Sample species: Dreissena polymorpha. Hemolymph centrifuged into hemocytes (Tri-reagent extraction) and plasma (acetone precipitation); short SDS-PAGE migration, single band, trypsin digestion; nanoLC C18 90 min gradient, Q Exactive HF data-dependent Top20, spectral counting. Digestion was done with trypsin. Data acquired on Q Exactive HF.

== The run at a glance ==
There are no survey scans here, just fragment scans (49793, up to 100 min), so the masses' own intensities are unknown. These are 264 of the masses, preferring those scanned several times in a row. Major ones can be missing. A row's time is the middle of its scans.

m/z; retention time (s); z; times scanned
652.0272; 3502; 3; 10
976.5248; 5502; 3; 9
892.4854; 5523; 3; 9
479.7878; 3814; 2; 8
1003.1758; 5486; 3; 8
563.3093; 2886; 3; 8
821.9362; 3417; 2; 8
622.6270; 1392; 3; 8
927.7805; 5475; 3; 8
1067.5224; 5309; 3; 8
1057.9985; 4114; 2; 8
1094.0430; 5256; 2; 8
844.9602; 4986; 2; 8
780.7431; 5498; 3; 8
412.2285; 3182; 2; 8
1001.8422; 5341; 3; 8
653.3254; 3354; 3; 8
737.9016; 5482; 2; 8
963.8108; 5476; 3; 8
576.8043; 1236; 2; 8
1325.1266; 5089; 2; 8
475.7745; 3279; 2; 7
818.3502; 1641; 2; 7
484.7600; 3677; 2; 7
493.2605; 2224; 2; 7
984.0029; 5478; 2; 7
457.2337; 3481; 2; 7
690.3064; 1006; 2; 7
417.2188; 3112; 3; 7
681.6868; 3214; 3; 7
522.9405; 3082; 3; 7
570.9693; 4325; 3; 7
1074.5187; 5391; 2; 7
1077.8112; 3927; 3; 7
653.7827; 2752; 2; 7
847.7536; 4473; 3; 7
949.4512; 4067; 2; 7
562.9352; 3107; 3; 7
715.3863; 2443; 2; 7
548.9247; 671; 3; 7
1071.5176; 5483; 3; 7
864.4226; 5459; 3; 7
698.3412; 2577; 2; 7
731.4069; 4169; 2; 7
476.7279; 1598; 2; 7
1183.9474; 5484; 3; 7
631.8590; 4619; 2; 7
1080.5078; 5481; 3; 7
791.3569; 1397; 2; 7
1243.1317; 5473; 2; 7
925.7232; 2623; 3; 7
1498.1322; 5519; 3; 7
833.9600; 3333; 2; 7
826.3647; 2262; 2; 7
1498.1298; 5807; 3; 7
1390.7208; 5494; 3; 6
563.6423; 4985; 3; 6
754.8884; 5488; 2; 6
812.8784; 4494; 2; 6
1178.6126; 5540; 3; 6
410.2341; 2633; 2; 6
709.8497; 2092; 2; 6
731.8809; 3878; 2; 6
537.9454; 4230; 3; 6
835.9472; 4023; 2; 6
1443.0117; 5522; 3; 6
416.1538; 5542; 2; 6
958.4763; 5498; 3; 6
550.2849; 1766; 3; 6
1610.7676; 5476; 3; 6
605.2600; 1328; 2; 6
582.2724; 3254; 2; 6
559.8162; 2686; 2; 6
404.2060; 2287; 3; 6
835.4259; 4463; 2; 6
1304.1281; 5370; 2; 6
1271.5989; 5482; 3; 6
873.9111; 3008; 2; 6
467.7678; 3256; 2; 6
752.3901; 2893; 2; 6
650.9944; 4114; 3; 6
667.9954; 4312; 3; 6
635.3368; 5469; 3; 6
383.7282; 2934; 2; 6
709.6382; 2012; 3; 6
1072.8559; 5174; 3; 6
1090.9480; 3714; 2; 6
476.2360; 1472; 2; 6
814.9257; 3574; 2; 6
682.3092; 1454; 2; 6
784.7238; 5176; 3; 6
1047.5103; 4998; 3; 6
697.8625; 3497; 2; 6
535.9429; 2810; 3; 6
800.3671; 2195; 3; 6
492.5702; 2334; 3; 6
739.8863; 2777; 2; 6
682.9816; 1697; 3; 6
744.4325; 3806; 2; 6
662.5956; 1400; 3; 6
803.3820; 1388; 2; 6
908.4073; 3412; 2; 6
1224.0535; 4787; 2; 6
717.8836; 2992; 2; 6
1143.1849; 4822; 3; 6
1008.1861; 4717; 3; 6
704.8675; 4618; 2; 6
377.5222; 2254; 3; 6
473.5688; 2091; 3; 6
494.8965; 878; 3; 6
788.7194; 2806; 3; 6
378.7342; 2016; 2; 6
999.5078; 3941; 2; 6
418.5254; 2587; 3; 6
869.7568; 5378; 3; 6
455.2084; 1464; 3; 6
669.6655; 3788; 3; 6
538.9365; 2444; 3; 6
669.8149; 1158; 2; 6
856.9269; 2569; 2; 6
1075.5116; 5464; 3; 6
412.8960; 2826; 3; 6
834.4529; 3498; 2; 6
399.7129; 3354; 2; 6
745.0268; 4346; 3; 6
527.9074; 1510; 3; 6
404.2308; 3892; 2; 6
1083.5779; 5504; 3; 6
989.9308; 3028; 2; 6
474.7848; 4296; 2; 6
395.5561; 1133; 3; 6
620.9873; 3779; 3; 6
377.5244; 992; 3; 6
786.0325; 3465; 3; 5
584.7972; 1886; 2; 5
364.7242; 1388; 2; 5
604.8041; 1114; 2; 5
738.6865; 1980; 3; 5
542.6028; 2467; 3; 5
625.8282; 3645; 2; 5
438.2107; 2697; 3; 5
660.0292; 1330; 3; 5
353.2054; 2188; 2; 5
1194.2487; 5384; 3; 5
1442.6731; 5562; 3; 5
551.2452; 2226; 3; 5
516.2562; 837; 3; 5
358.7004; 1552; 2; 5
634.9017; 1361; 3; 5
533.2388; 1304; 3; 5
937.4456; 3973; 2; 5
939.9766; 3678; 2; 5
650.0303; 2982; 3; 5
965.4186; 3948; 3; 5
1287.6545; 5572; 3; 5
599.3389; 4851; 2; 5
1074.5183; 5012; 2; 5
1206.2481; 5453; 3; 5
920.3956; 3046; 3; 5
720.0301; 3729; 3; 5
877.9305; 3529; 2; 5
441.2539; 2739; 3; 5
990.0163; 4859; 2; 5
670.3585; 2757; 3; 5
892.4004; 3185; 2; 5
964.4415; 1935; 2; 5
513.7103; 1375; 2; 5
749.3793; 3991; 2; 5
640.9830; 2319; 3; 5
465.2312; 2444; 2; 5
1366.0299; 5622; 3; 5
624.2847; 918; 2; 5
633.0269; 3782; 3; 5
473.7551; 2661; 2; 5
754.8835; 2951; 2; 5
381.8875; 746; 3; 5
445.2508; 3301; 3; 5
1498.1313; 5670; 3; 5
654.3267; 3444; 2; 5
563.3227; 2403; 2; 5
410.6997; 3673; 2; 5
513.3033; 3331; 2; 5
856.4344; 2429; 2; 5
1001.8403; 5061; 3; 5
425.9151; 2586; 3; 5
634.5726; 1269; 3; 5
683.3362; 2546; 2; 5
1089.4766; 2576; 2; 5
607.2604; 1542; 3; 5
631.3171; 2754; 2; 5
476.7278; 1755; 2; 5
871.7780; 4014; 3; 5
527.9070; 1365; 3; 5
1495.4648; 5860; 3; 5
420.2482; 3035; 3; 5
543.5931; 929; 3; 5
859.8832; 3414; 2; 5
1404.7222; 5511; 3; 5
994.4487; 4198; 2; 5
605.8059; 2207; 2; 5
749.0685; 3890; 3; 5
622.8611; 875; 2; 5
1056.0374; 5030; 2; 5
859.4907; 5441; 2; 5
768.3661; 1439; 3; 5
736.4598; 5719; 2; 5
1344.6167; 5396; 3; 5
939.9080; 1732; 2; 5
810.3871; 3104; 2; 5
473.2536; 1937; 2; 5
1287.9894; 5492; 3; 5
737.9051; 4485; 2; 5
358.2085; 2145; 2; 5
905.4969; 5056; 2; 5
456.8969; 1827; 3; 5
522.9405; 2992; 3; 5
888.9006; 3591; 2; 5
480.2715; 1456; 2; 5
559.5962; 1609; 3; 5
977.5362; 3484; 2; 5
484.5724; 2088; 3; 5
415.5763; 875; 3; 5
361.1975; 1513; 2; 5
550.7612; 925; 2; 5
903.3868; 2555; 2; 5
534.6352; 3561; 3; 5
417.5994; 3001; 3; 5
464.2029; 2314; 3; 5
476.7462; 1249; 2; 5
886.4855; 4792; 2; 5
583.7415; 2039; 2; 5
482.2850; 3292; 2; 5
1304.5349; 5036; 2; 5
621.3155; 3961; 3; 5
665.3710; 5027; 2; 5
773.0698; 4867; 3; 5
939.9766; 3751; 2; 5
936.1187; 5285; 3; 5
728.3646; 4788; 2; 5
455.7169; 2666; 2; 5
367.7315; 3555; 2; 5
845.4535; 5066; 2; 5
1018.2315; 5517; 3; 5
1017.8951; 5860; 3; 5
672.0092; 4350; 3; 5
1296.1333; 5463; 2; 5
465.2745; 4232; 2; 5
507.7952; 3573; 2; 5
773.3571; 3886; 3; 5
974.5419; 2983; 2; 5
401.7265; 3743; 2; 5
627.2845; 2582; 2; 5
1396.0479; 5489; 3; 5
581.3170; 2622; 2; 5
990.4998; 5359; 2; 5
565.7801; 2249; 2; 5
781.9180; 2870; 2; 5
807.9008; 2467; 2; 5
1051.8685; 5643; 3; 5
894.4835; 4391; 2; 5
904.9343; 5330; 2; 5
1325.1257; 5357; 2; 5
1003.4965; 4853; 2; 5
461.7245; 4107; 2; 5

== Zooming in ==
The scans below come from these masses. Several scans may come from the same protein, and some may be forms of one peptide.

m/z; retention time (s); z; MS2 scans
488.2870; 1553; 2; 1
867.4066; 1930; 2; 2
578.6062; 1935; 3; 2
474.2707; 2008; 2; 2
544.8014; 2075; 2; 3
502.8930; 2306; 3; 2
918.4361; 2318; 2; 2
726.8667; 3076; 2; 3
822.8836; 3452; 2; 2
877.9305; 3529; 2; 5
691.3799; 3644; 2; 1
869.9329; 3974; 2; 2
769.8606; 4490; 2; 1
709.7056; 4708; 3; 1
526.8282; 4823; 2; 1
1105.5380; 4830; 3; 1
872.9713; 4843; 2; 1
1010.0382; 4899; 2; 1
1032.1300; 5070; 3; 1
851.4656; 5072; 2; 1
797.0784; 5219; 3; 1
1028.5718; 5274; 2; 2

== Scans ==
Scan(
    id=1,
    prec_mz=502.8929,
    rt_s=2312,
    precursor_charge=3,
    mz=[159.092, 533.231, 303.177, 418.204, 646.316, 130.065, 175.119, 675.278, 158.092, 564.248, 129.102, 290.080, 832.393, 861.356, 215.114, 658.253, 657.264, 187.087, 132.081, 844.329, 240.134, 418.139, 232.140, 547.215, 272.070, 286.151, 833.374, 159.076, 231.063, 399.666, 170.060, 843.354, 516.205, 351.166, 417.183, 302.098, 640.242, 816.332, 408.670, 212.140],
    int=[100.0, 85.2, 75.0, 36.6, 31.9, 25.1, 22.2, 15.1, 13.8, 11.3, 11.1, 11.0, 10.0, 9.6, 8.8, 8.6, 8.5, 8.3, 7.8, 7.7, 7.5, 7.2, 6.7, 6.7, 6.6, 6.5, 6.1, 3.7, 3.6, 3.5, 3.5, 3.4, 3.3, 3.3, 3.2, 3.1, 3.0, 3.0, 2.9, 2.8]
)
Ion assignments:
y1 +R: 175.119
y2 +G: 232.140
y3 +A: 303.177
y4 +D: 418.204
y5 +D: 533.231
y6 +L: 646.316
y7 +W: 832.393
y10 3+ +C(cam)EQ: 417.183
b4: 547.215
b5 +Q: 675.278
b6 +W: 861.356
y1-NH3: 158.092
y2-NH3: 215.114
y3-NH3: 286.151
y5-NH3: 516.205
b2-H2O: 240.134
b5-H2O: 657.264
b5-NH3: 658.253
b6-NH3: 844.329
internal DD: 231.063
internal EC(cam)-H2O: 272.070
internal EC(cam): 290.080
internal DDA: 302.098
internal C(cam)EQ: 418.139
Imm-W: 159.092
Call: KEC(cam)EQWLDDAGR
P(correct): 99%
Source protein: Uncharacterized protein (DPMN_026950, A0A9D4RET4)

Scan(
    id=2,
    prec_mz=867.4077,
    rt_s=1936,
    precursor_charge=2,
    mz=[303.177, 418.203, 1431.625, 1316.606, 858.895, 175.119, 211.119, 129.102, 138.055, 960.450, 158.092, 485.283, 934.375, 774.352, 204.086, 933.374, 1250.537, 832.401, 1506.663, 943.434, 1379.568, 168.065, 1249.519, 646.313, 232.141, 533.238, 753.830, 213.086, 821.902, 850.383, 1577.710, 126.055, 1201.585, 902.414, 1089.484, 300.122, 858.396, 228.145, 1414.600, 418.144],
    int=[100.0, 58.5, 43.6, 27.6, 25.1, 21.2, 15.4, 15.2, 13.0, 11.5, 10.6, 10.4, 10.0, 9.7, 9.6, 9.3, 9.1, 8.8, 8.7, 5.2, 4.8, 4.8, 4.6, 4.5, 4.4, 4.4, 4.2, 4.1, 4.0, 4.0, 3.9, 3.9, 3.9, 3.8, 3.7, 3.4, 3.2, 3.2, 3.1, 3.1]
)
Compared with scan 1, the neutral mass is about 227.14 Da heavier. Shared peaks include that scan's y1, y2, y3, y4, y5, y6 and y7. Moved by the same mass: that scan's b4 to 774.352 (b6 here), b5 to 902.414 (b7 here).
Ion assignments:
y1 +R: 175.119
y2 +G: 232.141
y3 +A: 303.177
y4 +D: 418.203
y5 +D: 533.238
y6 +L: 646.313
y7 +W: 832.401
y8 +Q: 960.450
y9 +E: 1089.484
y10 +C(cam): 1249.519
y12 +KE: 1506.663
y12 2+: 753.830
b2 +AR: 228.145
b4 +KE: 485.283
b6 +C(cam)E: 774.352
b7 +Q: 902.414
b9 +WL: 1201.585
b10 +D: 1316.606
b11 +D: 1431.625
y1-NH3: 158.092
y8-NH3: 943.434
b2-NH3: 211.119
b11-NH3: 1414.600
parent-H2O 2+: 858.396
parent-NH3 2+: 858.895
Call: ARKEC(cam)EQWLDDAGR
P(correct): 99%
Source protein: Uncharacterized protein (DPMN_026950, A0A9D4RET4)

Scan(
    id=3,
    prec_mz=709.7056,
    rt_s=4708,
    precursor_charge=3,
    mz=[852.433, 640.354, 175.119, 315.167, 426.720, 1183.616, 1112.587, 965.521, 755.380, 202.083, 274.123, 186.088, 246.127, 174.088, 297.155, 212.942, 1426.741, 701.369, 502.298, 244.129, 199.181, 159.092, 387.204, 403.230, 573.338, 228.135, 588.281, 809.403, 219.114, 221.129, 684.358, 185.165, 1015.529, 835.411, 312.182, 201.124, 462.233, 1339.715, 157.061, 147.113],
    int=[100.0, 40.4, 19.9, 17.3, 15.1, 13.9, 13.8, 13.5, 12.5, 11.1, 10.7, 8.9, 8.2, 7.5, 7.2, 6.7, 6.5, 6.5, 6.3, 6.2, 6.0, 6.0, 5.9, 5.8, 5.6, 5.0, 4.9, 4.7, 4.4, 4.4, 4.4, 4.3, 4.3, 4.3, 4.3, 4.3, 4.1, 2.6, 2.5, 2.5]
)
Ion assignments:
y1 +R: 175.119
y2 +H: 312.182
y6: 640.354
y7 +D: 755.380
y8 +P: 852.433
y8 2+: 426.720
y9 +L: 965.521
y10 +F: 1112.587
y11 +A: 1183.616
y13 +GV: 1339.715
y14 +S: 1426.741
b2 +NS: 202.083
b3 +L: 315.167
b5 +C(cam)L: 588.281
b6 +I: 701.369
b10: 1015.529
y8-NH3: 835.411
b3-H2O: 297.155
a2: 174.088
internal SL: 201.124
internal AF: 219.114
internal GVA: 228.135
internal SGV: 244.129
internal LC(cam)-CO: 246.127
internal LC(cam): 274.123
internal LC(cam)L: 387.204
Call: NSLC(cam)LISGVAFLPDGGTIHR
P(correct): 75%
Next best: something else - 25%

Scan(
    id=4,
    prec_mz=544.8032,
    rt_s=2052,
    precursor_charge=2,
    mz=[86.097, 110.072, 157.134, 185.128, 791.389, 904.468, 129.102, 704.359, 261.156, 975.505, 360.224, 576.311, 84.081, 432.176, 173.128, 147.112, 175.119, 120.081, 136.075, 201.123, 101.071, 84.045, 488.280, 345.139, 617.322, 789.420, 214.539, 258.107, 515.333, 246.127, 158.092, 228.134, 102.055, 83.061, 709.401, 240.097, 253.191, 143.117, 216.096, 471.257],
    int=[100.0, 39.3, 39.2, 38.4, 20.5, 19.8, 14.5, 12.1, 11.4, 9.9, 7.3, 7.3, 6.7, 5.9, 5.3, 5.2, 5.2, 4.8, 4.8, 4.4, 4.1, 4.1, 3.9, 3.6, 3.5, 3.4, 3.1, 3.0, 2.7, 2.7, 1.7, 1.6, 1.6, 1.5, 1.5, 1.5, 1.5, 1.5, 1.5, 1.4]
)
Ion assignments:
y1 +K: 147.112
y2 +N: 261.156
y3 +V: 360.224
y4 +Q: 488.280
y5 +E: 617.322
y6 +S: 704.359
y7 +S: 791.389
y8 +L: 904.468
y9 +A: 975.505
b2 +LA: 185.128
y1-H2O: 129.102
y4-NH3: 471.257
a2: 157.134
internal LS-CO: 173.128
internal LS: 201.123
internal QV: 228.134
internal EQ-H2O: 240.097
internal EQ: 258.107
internal SEQ: 345.139
Imm-E-H2O: 84.045
Imm-K-NH3: 84.081
Imm-L/I: 86.097
Imm-Q: 101.071
Imm-E: 102.055
Call: LALSSEQVNK
P(correct): 99%
Source protein: Uncharacterized protein (DPMN_026950, A0A9D4RET4)

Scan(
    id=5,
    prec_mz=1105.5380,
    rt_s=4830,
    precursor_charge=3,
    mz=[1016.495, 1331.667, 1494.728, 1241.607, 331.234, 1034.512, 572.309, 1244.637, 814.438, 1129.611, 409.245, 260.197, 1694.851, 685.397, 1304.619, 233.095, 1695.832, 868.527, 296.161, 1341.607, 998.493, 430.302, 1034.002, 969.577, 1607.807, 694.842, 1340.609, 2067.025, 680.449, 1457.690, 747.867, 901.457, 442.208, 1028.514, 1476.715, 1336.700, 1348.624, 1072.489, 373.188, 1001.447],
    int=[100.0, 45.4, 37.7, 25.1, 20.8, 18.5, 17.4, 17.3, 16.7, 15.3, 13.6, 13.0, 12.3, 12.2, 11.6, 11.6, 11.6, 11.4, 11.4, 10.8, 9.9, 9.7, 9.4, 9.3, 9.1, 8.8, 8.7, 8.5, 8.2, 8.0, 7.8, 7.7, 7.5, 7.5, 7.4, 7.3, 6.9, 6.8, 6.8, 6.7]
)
Ion assignments:
y2 +LK: 260.197
y3 +A: 331.234
y4 +V: 430.302
y6 +HL: 680.449
y8 +TS: 868.527
y9 +T: 969.577
y10 +C(cam): 1129.611
y11 +D: 1244.637
y12 +S: 1331.667
y13 +Y: 1494.728
y13 2+: 747.867
y14 +L: 1607.807
y15 +S: 1694.851
y18 +PQF: 2067.025
y18 2+: 1034.002
b2 +TM: 233.095
y13-H2O: 1476.715
b9-H2O: 1028.514
internal PPT: 296.161
internal PQF: 373.188
internal PPTI: 409.245
internal PPTIY: 572.309
internal PPTIYL: 685.397
y18 2+ isotope: 1034.512
Call: TMPPTIYLESDPQFSLYSDC(cam)TTSHLVALK
P(correct): 99%
Source protein: Uncharacterized protein (DPMN_026950, A0A9D4RET4)

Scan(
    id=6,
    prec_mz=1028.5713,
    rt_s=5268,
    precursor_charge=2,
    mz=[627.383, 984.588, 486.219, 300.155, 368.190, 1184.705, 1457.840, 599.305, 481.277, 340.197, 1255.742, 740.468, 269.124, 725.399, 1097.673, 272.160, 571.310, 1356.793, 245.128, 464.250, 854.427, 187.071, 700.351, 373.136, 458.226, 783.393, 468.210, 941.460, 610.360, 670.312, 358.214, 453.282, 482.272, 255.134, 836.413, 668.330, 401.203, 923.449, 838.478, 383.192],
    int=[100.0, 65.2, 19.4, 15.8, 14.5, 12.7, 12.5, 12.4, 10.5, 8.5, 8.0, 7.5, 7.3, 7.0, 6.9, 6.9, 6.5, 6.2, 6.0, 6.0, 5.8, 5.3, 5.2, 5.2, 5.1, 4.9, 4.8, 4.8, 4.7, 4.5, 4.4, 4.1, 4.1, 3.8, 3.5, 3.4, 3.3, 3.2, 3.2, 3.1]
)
Ion assignments:
y6: 627.383
y7 +I: 740.468
y9 +PF: 984.588
y10 +I: 1097.673
y11 +S: 1184.705
y12 +A: 1255.742
y13 +T: 1356.793
y14 +T: 1457.840
b2 +DA: 187.071
b3 +I: 300.155
b5 +EG: 486.219
b6 +I: 599.305
b7 +T: 700.351
y6-NH3: 610.360
b5-H2O: 468.210
b8-H2O: 783.393
b9-H2O: 854.427
b10-H2O: 941.460
a3: 272.160
a5: 458.226
a6: 571.310
internal PF: 245.128
internal PGN: 269.124
internal IPF: 358.214
internal EGIT: 401.203
internal PGNVL: 481.277
Call: DAIEGITTASIPFIPGNVLK
P(correct): 99%
Source protein: Uncharacterized protein (DPMN_026950, A0A9D4RET4)

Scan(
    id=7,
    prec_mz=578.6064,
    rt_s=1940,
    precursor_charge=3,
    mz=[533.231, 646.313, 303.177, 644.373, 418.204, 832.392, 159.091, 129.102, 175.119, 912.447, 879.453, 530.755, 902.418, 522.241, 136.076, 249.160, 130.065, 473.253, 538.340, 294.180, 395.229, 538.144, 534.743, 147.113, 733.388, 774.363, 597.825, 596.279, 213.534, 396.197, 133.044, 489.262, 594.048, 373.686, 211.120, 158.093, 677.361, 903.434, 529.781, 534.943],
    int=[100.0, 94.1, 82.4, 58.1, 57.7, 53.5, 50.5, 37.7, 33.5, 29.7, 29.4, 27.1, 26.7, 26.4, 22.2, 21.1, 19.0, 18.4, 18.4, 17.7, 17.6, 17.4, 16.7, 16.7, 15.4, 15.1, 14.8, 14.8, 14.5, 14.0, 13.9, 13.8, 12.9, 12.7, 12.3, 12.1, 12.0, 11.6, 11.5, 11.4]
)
The same neutral mass as scan 2, in a different charge state and at about the same time. Recurring here: scan 2's b6, b7, y1, y3, y4, y5, y6 and y7.
Ion assignments:
y1 +R: 175.119
y3 +AG: 303.177
y4 +D: 418.204
y5 +D: 533.231
y6 +L: 646.313
y7 +W: 832.392
b6: 774.363
b7 +Q: 902.418
y1-NH3: 158.093
b2-NH3: 211.120
Imm-C(cam): 133.044
Imm-W: 159.091
Call: ARKEC(cam)EQWLDDAGR
P(correct): 99%
Source protein: Uncharacterized protein (DPMN_026950, A0A9D4RET4)

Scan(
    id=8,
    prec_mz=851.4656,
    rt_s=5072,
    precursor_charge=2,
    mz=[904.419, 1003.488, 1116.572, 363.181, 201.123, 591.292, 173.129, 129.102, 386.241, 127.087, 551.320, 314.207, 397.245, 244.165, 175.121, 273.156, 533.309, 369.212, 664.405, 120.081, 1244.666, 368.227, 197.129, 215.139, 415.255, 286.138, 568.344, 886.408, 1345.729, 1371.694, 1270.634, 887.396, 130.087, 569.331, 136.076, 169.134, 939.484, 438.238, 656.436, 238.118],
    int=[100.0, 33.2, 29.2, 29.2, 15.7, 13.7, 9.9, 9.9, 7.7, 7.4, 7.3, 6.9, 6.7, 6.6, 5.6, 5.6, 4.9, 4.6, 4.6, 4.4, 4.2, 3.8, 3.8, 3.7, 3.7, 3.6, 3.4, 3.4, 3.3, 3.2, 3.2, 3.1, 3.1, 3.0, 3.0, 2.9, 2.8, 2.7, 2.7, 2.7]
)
Ion assignments:
y1 +R: 175.121
y3 +GM: 363.181
y5 +LD: 591.292
y8 +PTD: 904.419
y9 +V: 1003.488
y10 +L: 1116.572
b2 +SL: 201.123
b3 +L: 314.207
b4 +T: 415.255
y8-H2O: 886.408
y8-NH3: 887.396
y11-NH3: 1270.634
y12-NH3: 1371.694
b4-H2O: 397.245
b5-H2O: 568.344
b5-NH3: 569.331
a2: 173.129
internal VP-CO: 169.134
internal VP: 197.129
internal LT: 215.139
internal TK(carb): 273.156
internal LDG: 286.138
internal LTK(carb)-H2O: 368.227
internal LTK(carb): 386.241
Call: SLLTK(carb)LVPTDLDGMR
P(correct): 90%
Source protein: Uncharacterized protein (DPMN_026950, A0A9D4RET4)

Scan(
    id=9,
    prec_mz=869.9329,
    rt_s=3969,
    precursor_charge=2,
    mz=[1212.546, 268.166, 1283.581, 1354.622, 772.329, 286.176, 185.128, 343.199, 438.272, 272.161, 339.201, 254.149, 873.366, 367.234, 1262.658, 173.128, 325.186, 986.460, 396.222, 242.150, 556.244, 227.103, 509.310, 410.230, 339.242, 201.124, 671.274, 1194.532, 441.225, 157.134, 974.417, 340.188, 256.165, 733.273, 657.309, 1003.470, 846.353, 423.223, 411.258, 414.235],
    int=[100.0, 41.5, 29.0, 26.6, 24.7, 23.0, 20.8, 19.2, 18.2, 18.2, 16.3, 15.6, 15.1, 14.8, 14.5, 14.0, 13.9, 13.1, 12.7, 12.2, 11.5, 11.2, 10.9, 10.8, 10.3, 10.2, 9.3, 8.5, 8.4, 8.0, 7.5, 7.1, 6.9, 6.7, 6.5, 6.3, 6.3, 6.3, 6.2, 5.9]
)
Ion assignments:
y4: 556.244
y5 +D: 671.274
y6 +T: 772.329
y7 +T: 873.366
y8 +L: 986.460
y10 +PE: 1212.546
y11 +A: 1283.581
y12 +A: 1354.622
b2 +LA: 185.128
b3 +T: 286.176
y10-H2O: 1194.532
b3-H2O: 268.166
b4-H2O: 367.234
b5-H2O: 438.272
b6-H2O: 509.310
a2: 157.134
internal TV-CO: 173.128
internal TV: 201.124
internal PE: 227.103
internal VAA: 242.150
internal ATV-H2O: 254.149
internal ATV: 272.161
internal VAAP: 339.201
internal PEL: 340.188
internal ATVA: 343.199
internal PELTTD: 657.309
Call: LATVAAPELTTDDMYK
P(correct): 99%
Source protein: Uncharacterized protein (DPMN_026950, A0A9D4RET4)

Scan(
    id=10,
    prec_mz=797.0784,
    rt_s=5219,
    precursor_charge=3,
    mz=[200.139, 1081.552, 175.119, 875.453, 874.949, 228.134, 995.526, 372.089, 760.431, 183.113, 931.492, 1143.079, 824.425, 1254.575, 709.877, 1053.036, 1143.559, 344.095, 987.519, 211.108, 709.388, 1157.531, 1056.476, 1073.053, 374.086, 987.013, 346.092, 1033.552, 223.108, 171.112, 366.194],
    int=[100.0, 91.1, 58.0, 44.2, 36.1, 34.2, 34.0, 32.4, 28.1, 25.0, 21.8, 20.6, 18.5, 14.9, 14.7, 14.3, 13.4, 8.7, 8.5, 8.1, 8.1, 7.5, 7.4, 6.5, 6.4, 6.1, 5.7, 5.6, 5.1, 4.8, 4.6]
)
Ion assignments:
y1 +R: 175.119
y6: 760.431
y8 +C(cam)L: 1033.552
y11 2+ +LRD: 709.388
y13 2+ +TE: 824.425
y14 2+ +T: 874.949
y15 2+ +L: 931.492
y16 2+ +Q: 995.526
y17 2+ +D: 1053.036
y18 2+ +G: 1081.552
b2 +NL: 228.134
y16-NH3 2+: 987.013
y18-NH3 2+: 1073.053
b2-NH3: 211.108
a2: 200.139
internal LG: 171.112
y14 2+ isotope: 875.453
y16-NH3 2+ isotope: 987.519
Call: NLGDQLTTELRDC(cam)LPIFLDR
P(correct): 99%
Source protein: Uncharacterized protein (DPMN_021263, A0A9D4NNU3)

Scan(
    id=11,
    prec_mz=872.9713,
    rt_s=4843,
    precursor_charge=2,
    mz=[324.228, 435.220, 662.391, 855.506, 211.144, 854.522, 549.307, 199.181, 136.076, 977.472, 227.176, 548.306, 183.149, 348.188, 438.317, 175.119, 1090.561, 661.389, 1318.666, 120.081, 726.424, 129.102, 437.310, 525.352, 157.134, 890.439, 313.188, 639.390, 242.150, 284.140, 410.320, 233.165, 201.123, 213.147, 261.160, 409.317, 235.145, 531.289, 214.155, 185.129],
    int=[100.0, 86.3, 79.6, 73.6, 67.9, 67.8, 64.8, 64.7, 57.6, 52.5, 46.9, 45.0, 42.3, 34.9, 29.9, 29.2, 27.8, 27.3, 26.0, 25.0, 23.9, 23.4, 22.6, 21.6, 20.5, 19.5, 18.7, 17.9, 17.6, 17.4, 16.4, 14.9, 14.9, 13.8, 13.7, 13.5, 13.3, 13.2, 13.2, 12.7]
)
Ion assignments: none made
Call: no confident match
Some peaks fit a peptide that may have been co-isolated: QLAIDLISPTAMTVDR, 2+, precursor 872.47. Ions: y1 175.119, b2 242.150, b3 313.188, y8 890.439, y9 977.472, y10 1090.561, y12 1318.666

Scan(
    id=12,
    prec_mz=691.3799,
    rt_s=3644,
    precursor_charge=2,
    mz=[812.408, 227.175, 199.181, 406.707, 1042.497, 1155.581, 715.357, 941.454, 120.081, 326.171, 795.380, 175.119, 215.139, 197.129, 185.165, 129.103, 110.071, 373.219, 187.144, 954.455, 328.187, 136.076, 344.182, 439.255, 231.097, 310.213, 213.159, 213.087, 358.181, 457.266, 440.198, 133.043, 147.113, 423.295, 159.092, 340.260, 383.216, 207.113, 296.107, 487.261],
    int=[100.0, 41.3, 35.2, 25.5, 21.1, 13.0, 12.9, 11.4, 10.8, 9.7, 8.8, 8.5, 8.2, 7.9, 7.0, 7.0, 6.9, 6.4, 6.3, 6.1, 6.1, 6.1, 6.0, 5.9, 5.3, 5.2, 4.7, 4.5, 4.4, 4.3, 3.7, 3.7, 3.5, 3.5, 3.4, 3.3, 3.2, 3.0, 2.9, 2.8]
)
Ion assignments:
y1 +R: 175.119
y3 +PT: 373.219
y4 +N: 487.261
y6 +PM: 715.357
y6 2+: 358.181
y7 +P: 812.408
y7 2+: 406.707
y8 +E: 941.454
y9 +T: 1042.497
y10 +L: 1155.581
b2 +IL: 227.175
b3 +L: 340.260
y7-NH3: 795.380
b4-H2O: 423.295
a2: 199.181
internal LT-CO: 187.144
internal LT-H2O: 197.129
internal TE-H2O: 213.087
internal LT: 215.139
internal TE: 231.097
internal LTE-H2O: 326.171
internal LTE: 344.182
internal PPMN: 440.198
internal LLTE: 457.266
Call: ILLTEPPMNPTR
P(correct): 99%
Source protein: Actin-related protein 2 (DPMN_071390, A0A9D3Z2V3)

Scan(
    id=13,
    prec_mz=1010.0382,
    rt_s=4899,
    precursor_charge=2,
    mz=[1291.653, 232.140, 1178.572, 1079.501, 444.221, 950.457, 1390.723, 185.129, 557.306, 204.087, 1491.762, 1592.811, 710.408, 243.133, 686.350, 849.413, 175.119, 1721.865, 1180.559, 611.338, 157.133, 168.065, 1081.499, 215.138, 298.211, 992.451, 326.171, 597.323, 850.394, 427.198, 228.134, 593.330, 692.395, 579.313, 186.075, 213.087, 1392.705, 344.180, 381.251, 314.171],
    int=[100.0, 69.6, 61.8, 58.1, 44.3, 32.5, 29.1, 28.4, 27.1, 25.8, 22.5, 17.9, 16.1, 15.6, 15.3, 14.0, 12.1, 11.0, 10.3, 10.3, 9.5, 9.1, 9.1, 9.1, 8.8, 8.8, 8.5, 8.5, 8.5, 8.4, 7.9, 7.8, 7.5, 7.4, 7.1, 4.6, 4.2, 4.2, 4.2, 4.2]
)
Ion assignments:
y1 +R: 175.119
y2 +G: 232.140
y4 +PD: 444.221
y5 +L: 557.306
y6 +E: 686.350
y7 +Y: 849.413
y8 +T: 950.457
y9 +E: 1079.501
y10 +V: 1178.572
y11 +L: 1291.653
y12 +V: 1390.723
y13 +T: 1491.762
y14 +T: 1592.811
y15 +E: 1721.865
b2 +LA: 185.129
b3 +L: 298.211
y4-NH3: 427.198
b6-H2O: 611.338
b7-H2O: 710.408
a2: 157.133
internal PD: 213.087
internal LE-CO: 215.138
internal LE: 243.133
internal ALE: 314.171
internal LPD: 326.171
internal LET: 344.180
Call: LALETTVLVETYELPDGR
P(correct): 99%
Source protein: Actin-related protein 2 (DPMN_071390, A0A9D3Z2V3)

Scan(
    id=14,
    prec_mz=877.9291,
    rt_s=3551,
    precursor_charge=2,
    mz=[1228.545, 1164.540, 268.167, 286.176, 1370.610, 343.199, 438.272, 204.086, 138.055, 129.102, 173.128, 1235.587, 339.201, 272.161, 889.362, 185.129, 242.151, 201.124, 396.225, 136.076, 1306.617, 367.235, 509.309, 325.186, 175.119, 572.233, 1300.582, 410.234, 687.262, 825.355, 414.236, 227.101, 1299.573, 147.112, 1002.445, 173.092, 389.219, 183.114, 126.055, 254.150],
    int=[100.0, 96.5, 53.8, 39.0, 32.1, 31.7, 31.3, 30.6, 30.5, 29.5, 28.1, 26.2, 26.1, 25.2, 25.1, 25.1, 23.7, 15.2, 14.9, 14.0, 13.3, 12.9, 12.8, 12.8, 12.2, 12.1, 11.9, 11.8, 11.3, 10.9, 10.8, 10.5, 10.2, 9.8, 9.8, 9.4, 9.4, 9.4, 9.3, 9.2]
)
Against scan 9, the neutral mass is about 15.99 Da heavier. Shared peaks include that scan's b2 and b3. Shifted by that mass: scan 9's y4 to 572.233, y5 to 687.262, y7 to 889.362, y8 to 1002.445, y10 to 1228.545.
Ion assignments:
y1 +K: 147.112
y4 +DM(ox)Y: 572.233
y5 +D: 687.262
y7 +TT: 889.362
y8 +L: 1002.445
y10 +PE: 1228.545
y11 +A: 1299.573
y12 +A: 1370.610
b2 +LA: 185.129
b3 +T: 286.176
y1-H2O: 129.102
y10-CH4SO: 1164.540
y12-CH4SO: 1306.617
b3-H2O: 268.167
b4-H2O: 367.235
b5-H2O: 438.272
b6-H2O: 509.309
internal AT: 173.092
internal TV-CO: 173.128
internal TV-H2O: 183.114
internal TV: 201.124
internal PE: 227.101
internal VAA: 242.151
internal ATV-H2O: 254.150
internal ATV: 272.161
internal VAAP: 339.201
internal ATVA: 343.199
Imm-Y: 136.076
y11 isotope: 1300.582
Call: LATVAAPELTTDDM(ox)YK
P(correct): 99%
Source protein: Uncharacterized protein (DPMN_026950, A0A9D4RET4)

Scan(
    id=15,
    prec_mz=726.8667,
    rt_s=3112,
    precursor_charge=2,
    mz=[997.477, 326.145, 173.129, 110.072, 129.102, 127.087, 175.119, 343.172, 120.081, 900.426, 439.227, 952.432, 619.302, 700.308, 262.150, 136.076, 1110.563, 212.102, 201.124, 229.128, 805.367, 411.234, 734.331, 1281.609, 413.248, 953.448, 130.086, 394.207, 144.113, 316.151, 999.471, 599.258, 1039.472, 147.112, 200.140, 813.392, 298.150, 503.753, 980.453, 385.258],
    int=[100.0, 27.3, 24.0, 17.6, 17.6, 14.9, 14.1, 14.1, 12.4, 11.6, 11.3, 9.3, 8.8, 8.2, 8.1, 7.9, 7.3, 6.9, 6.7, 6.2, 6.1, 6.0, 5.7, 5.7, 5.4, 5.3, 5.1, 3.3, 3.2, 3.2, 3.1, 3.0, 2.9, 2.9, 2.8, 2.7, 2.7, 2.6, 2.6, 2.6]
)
Ion assignments:
y1 +R: 175.119
y3 +TY: 439.227
y4 +C(cam): 599.258
y5 +T: 700.308
y6 +I: 813.392
y7 +S: 900.426
y8 +P: 997.477
y9 +L: 1110.563
y11 +GN: 1281.609
b2 +K(carb)G: 229.128
b3 +N: 343.172
y8-NH3: 980.453
b2-NH3: 212.102
b3-NH3: 326.145
a1: 144.113
internal SI-CO: 173.129
internal SI: 201.124
Imm-Y: 136.076
Call: K(carb)GNLPSITC(cam)TYR
P(correct): 80%
Next best: (carb)-KGNLPSITC(cam)TYR - 10%
Source protein: Secreted protein (DPMN_123999, A0A9D4GVC5)

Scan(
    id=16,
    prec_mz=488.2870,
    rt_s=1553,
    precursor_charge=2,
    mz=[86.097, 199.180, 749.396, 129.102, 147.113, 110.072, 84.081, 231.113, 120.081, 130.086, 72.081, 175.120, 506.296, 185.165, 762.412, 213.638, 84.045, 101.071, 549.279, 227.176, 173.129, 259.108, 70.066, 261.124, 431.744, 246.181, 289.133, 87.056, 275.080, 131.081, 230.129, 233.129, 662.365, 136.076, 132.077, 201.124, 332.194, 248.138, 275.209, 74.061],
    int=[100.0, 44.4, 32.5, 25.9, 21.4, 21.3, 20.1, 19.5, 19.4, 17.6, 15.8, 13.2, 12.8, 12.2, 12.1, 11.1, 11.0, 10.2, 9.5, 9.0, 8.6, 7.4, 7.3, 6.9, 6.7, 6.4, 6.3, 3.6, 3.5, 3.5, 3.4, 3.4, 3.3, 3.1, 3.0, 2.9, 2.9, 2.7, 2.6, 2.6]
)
Ion assignments:
y1 +K: 147.113
y2 +K: 275.209
y4 +NC(cam): 549.279
y5 +I: 662.365
y6 +S: 749.396
y7 2+ +L: 431.744
b2 +LL: 227.176
y1-H2O: 129.102
y1-NH3: 130.086
a2: 199.180
internal LS-CO: 173.129
internal LS: 201.124
internal NC(cam): 275.080
internal C(cam)K: 289.133
Imm-K-NH3: 84.081
Imm-L/I: 86.097
Imm-N: 87.056
Call: LLSINC(cam)KK
P(correct): 99%
Source protein: Secreted protein (DPMN_123999, A0A9D4GVC5)

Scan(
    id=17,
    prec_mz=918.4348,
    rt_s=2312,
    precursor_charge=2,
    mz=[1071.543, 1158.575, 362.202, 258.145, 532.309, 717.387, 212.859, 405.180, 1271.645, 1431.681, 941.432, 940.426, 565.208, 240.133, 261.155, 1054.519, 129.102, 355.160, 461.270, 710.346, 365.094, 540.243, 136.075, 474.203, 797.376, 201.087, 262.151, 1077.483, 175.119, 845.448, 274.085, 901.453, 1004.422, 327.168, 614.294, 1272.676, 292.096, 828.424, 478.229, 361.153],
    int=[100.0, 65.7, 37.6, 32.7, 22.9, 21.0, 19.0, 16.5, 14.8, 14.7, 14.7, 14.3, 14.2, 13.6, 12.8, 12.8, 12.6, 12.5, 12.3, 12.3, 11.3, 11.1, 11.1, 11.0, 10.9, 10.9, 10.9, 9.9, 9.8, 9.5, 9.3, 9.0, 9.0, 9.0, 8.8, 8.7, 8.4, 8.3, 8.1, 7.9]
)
Ion assignments:
y2 +NK: 261.155
y3 +T: 362.202
y4 +V: 461.270
y5 +A: 532.309
y7 +GQ: 717.387
y8 +Q: 845.448
y10 +PE: 1071.543
y11 +S: 1158.575
y12 +L: 1271.645
y13 +C(cam): 1431.681
b3 +LSG: 258.145
b4 +M(ox): 405.180
b5 +C(cam): 565.208
y1-H2O: 129.102
y8-NH3: 828.424
y10-NH3: 1054.519
b3-H2O: 240.133
b6-CH4SO: 614.294
internal SGM(ox)-H2O: 274.085
internal SGM(ox): 292.096
internal PEQ: 355.160
internal C(cam)LS: 361.153
internal GM(ox)C(cam): 365.094
internal PEQGQ: 540.243
Call: LSGM(ox)C(cam)LSPEQGQAVTNK
P(correct): 99%
Source protein: Uncharacterized protein (DPMN_026950, A0A9D4RET4)

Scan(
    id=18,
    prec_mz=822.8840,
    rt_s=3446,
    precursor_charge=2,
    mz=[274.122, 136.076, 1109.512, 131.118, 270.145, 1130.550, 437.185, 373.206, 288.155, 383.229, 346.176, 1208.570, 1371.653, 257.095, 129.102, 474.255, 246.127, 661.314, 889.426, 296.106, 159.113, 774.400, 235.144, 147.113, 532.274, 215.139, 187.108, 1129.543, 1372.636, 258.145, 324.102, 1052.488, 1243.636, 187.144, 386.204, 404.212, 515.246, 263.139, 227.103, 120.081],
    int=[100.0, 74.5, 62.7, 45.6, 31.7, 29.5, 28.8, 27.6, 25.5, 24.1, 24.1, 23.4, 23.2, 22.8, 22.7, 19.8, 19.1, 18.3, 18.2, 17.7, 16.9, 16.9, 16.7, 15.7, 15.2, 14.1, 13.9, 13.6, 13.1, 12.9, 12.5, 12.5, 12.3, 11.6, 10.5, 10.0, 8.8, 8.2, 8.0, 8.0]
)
Ion assignments:
y1 +K: 147.113
y3 +EQ: 404.212
y4 +Q: 532.274
y5 +E: 661.314
y6 +I: 774.400
y7 +D: 889.426
y8 +Y: 1052.488
y9 +G: 1109.512
y10 +V: 1208.570
y11 +Y: 1371.653
b2 +LC(cam): 274.122
b3 +Y: 437.185
y1-H2O: 129.102
y2-NH3: 258.145
y3-H2O: 386.204
y4-NH3: 515.246
a2: 246.127
internal YV-CO: 235.144
internal YV: 263.139
internal C(cam)Y-CO: 296.106
internal C(cam)Y: 324.102
Imm-Y: 136.076
Call: LC(cam)YVGYDIEQEQK
P(correct): 99%
Source protein: Actin-related protein 2 (DPMN_071390, A0A9D3Z2V3)
Likely also present: SVTLLGENNQITPEK, 2+, precursor 821.93. Ions: b2 187.108, b3 288.155, y3 373.206, y4 474.255, y10 1129.543

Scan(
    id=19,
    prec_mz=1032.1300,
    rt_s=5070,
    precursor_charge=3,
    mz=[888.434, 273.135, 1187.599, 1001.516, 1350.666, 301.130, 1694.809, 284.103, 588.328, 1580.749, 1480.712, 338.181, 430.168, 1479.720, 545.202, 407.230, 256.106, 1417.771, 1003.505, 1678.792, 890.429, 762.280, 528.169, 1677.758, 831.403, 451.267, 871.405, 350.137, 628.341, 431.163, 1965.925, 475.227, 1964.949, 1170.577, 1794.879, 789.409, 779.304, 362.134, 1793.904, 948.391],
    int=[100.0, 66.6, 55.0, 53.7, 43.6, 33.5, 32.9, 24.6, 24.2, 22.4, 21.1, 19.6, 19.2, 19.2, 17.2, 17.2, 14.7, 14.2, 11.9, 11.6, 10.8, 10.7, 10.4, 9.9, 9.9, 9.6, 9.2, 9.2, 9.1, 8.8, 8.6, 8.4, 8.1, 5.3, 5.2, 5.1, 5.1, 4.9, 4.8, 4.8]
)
Ion assignments:
y2 +YR: 338.181
y3 +L: 451.267
y4 +H: 588.328
y6 +NE: 831.403
y7 +G: 888.434
y8 +I: 1001.516
y9 +W: 1187.599
y10 +Y: 1350.666
y11 +E: 1479.720
y12 +T: 1580.749
y13 +N: 1694.809
y16 +GNV: 1964.949
b2 +NW: 301.130
b3 +E: 430.168
b4 +D: 545.202
b6 +YA: 779.304
y7-NH3: 871.405
y9-NH3: 1170.577
y13-NH3: 1677.758
b2-NH3: 284.103
b4-NH3: 528.169
b6-NH3: 762.280
a2: 273.135
internal DYA: 350.137
y11 isotope: 1480.712
Call: NWEDYAFGFGNVNTEYWIGNEHLYR
P(correct): 99%
Source protein: Fibrinogen C-terminal domain-containing protein (DPMN_007927, A0A9D4MU65)

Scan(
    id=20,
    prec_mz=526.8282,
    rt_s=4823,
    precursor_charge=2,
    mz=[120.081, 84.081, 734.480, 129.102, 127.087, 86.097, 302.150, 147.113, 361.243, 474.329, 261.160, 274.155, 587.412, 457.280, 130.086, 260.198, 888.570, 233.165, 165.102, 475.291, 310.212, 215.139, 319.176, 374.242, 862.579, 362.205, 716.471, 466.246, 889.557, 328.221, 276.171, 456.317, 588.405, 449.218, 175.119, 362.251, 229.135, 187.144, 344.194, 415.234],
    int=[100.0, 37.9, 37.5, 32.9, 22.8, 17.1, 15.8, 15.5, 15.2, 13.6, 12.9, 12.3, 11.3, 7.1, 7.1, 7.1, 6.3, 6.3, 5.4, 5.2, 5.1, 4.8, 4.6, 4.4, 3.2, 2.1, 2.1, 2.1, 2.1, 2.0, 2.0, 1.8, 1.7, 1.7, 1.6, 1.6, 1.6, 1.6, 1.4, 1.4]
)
Ion assignments:
y1 +K: 147.113
y2 +L: 260.198
y3 +T: 361.243
y4 +L: 474.329
y5 +L: 587.412
y6 +F: 734.480
b2 +FK(carb): 319.176
b3 +F: 466.246
y1-H2O: 129.102
y1-NH3: 130.086
y4-H2O: 456.317
y6-H2O: 716.471
b2-NH3: 302.150
b3-NH3: 449.218
internal LT-CO: 187.144
internal LT: 215.139
internal FL-CO: 233.165
internal FL: 261.160
internal LLT-H2O: 310.212
internal LLT: 328.221
internal FLL: 374.242
internal FLLT: 475.291
Imm-K-NH3: 84.081
Imm-L/I: 86.097
Imm-F: 120.081
Call: FK(carb)FLLTLK
P(correct): 80%
Next best: (carb)-FKFLLTLK - 10%
Source protein: Uncharacterized protein (DPMN_026950, A0A9D4RET4)

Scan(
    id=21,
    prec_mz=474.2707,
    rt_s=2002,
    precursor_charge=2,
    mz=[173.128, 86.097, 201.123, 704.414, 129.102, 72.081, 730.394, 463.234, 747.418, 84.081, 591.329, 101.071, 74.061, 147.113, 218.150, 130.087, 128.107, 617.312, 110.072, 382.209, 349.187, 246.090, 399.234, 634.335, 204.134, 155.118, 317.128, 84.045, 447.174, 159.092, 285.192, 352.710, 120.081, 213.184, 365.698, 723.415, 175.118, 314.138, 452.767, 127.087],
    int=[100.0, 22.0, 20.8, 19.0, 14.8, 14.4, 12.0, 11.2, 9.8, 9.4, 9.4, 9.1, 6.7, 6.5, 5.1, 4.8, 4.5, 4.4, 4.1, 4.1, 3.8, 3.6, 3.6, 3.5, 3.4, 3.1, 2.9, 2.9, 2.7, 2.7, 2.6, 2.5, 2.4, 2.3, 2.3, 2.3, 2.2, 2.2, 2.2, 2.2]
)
Ion assignments:
y1 +K: 147.113
y2 +A: 218.150
y3 +M: 349.187
y4 +N: 463.234
y5 +K(carb): 634.335
y6 +L: 747.418
b2 +TV: 201.123
b6: 730.394
b6 2+: 365.698
y1-H2O: 129.102
y1-NH3: 130.087
y5-NH3: 617.312
a1: 74.061
a2: 173.128
internal NM: 246.090
internal LK(carb): 285.192
internal NMA: 317.128
internal LK(carb)N: 399.234
Imm-V: 72.081
Imm-K-NH3: 84.081
Imm-L/I: 86.097
Call: TVLK(carb)NMAK
P(correct): 40%
Next best: (carb)-TVLKNMAK - 40%; something else - 20%
Source protein: Uncharacterized protein (DPMN_026950, A0A9D4RET4), if the peptide is right

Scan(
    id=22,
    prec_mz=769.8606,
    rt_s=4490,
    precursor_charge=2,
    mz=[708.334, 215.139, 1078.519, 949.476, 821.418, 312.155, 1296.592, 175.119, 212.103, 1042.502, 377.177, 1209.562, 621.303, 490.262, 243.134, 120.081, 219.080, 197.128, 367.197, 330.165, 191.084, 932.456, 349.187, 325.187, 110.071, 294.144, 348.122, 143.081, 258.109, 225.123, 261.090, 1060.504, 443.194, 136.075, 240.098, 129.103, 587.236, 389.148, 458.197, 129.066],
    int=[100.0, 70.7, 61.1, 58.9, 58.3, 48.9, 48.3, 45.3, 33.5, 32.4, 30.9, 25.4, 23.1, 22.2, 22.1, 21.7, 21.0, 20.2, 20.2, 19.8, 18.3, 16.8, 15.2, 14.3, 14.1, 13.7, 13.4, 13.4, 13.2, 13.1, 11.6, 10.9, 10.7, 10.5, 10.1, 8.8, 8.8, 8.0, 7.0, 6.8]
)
Ion assignments:
y1 +R: 175.119
y3 +SD: 377.177
y4 +L: 490.262
y5 +M: 621.303
y6 +S: 708.334
y7 +L: 821.418
y8 +Q: 949.476
y9 +E: 1078.519
y10 +M: 1209.562
y11 +S: 1296.592
b2 +EL: 243.134
b3 +S: 330.165
y8-NH3: 932.456
y9-H2O: 1060.504
b2-H2O: 225.123
b3-H2O: 312.155
b4-H2O: 443.194
a2: 215.139
internal SM-CO: 191.084
internal SM: 219.080
internal EQ-H2O: 240.098
internal EQ: 258.109
internal ME: 261.090
internal SME: 348.122
internal MEQ: 389.148
Call: ELSMEQLSMLSDR
P(correct): 99%
Source protein: Uncharacterized protein (DPMN_026950, A0A9D4RET4)

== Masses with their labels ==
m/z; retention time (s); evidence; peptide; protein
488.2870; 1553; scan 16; LLSINC(cam)KK; Secreted protein (A0A9D4GVC5)
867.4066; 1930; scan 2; ARKEC(cam)EQWLDDAGR; Uncharacterized protein (A0A9D4RET4)
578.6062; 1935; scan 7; ARKEC(cam)EQWLDDAGR; Uncharacterized protein (A0A9D4RET4)
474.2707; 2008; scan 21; TVLK(carb)NMAK (only a guess); Uncharacterized protein (A0A9D4RET4), if the peptide is right
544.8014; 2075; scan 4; LALSSEQVNK; Uncharacterized protein (A0A9D4RET4)
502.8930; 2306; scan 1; KEC(cam)EQWLDDAGR; Uncharacterized protein (A0A9D4RET4)
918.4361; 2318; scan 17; LSGM(ox)C(cam)LSPEQGQAVTNK; Uncharacterized protein (A0A9D4RET4)
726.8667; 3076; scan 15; K(carb)GNLPSITC(cam)TYR (site uncertain); Secreted protein (A0A9D4GVC5)
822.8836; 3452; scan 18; LC(cam)YVGYDIEQEQK; Actin-related protein 2 (A0A9D3Z2V3)
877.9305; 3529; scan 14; LATVAAPELTTDDM(ox)YK; Uncharacterized protein (A0A9D4RET4)
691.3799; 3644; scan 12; ILLTEPPMNPTR; Actin-related protein 2 (A0A9D3Z2V3)
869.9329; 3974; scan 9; LATVAAPELTTDDMYK; Uncharacterized protein (A0A9D4RET4)
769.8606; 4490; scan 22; ELSMEQLSMLSDR; Uncharacterized protein (A0A9D4RET4)
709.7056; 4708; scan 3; NSLC(cam)LISGVAFLPDGGTIHR (uncertain); -
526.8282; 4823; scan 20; FK(carb)FLLTLK (site uncertain); Uncharacterized protein (A0A9D4RET4)
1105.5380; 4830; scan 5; TMPPTIYLESDPQFSLYSDC(cam)TTSHLVALK; Uncharacterized protein (A0A9D4RET4)
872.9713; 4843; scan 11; unassigned; -
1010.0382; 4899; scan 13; LALETTVLVETYELPDGR; Actin-related protein 2 (A0A9D3Z2V3)
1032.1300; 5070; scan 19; NWEDYAFGFGNVNTEYWIGNEHLYR; Fibrinogen C-terminal domain-containing protein (A0A9D4MU65)
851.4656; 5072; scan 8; SLLTK(carb)LVPTDLDGMR; Uncharacterized protein (A0A9D4RET4)
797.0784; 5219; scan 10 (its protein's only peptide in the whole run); NLGDQLTTELRDC(cam)LPIFLDR; Uncharacterized protein (A0A9D4NNU3) (rests on one peptide)
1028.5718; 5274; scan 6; DAIEGITTASIPFIPGNVLK; Uncharacterized protein (A0A9D4RET4)

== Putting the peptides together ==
- Scans 1, 2, 4, 5, 6, 7, 8, 9, 14, 17, 20 and 22: 10 peptides of Uncharacterized protein (DPMN_026950, A0A9D4RET4). These scans cover residues 87-119, 146-174, 182-189, 355-383, 424-456 and 467-476 of its 621 residues. Scan 21 may belong here too.
- Scans 12, 13 and 18: 3 peptides of Actin-related protein 2 (DPMN_071390, A0A9D3Z2V3). These scans cover residues 107-118 and 220-250 of its 394 residues.
- Scans 15 and 16: 2 peptides of Secreted protein (DPMN_123999, A0A9D4GVC5). These scans cover residues 52-71 of its 144 residues.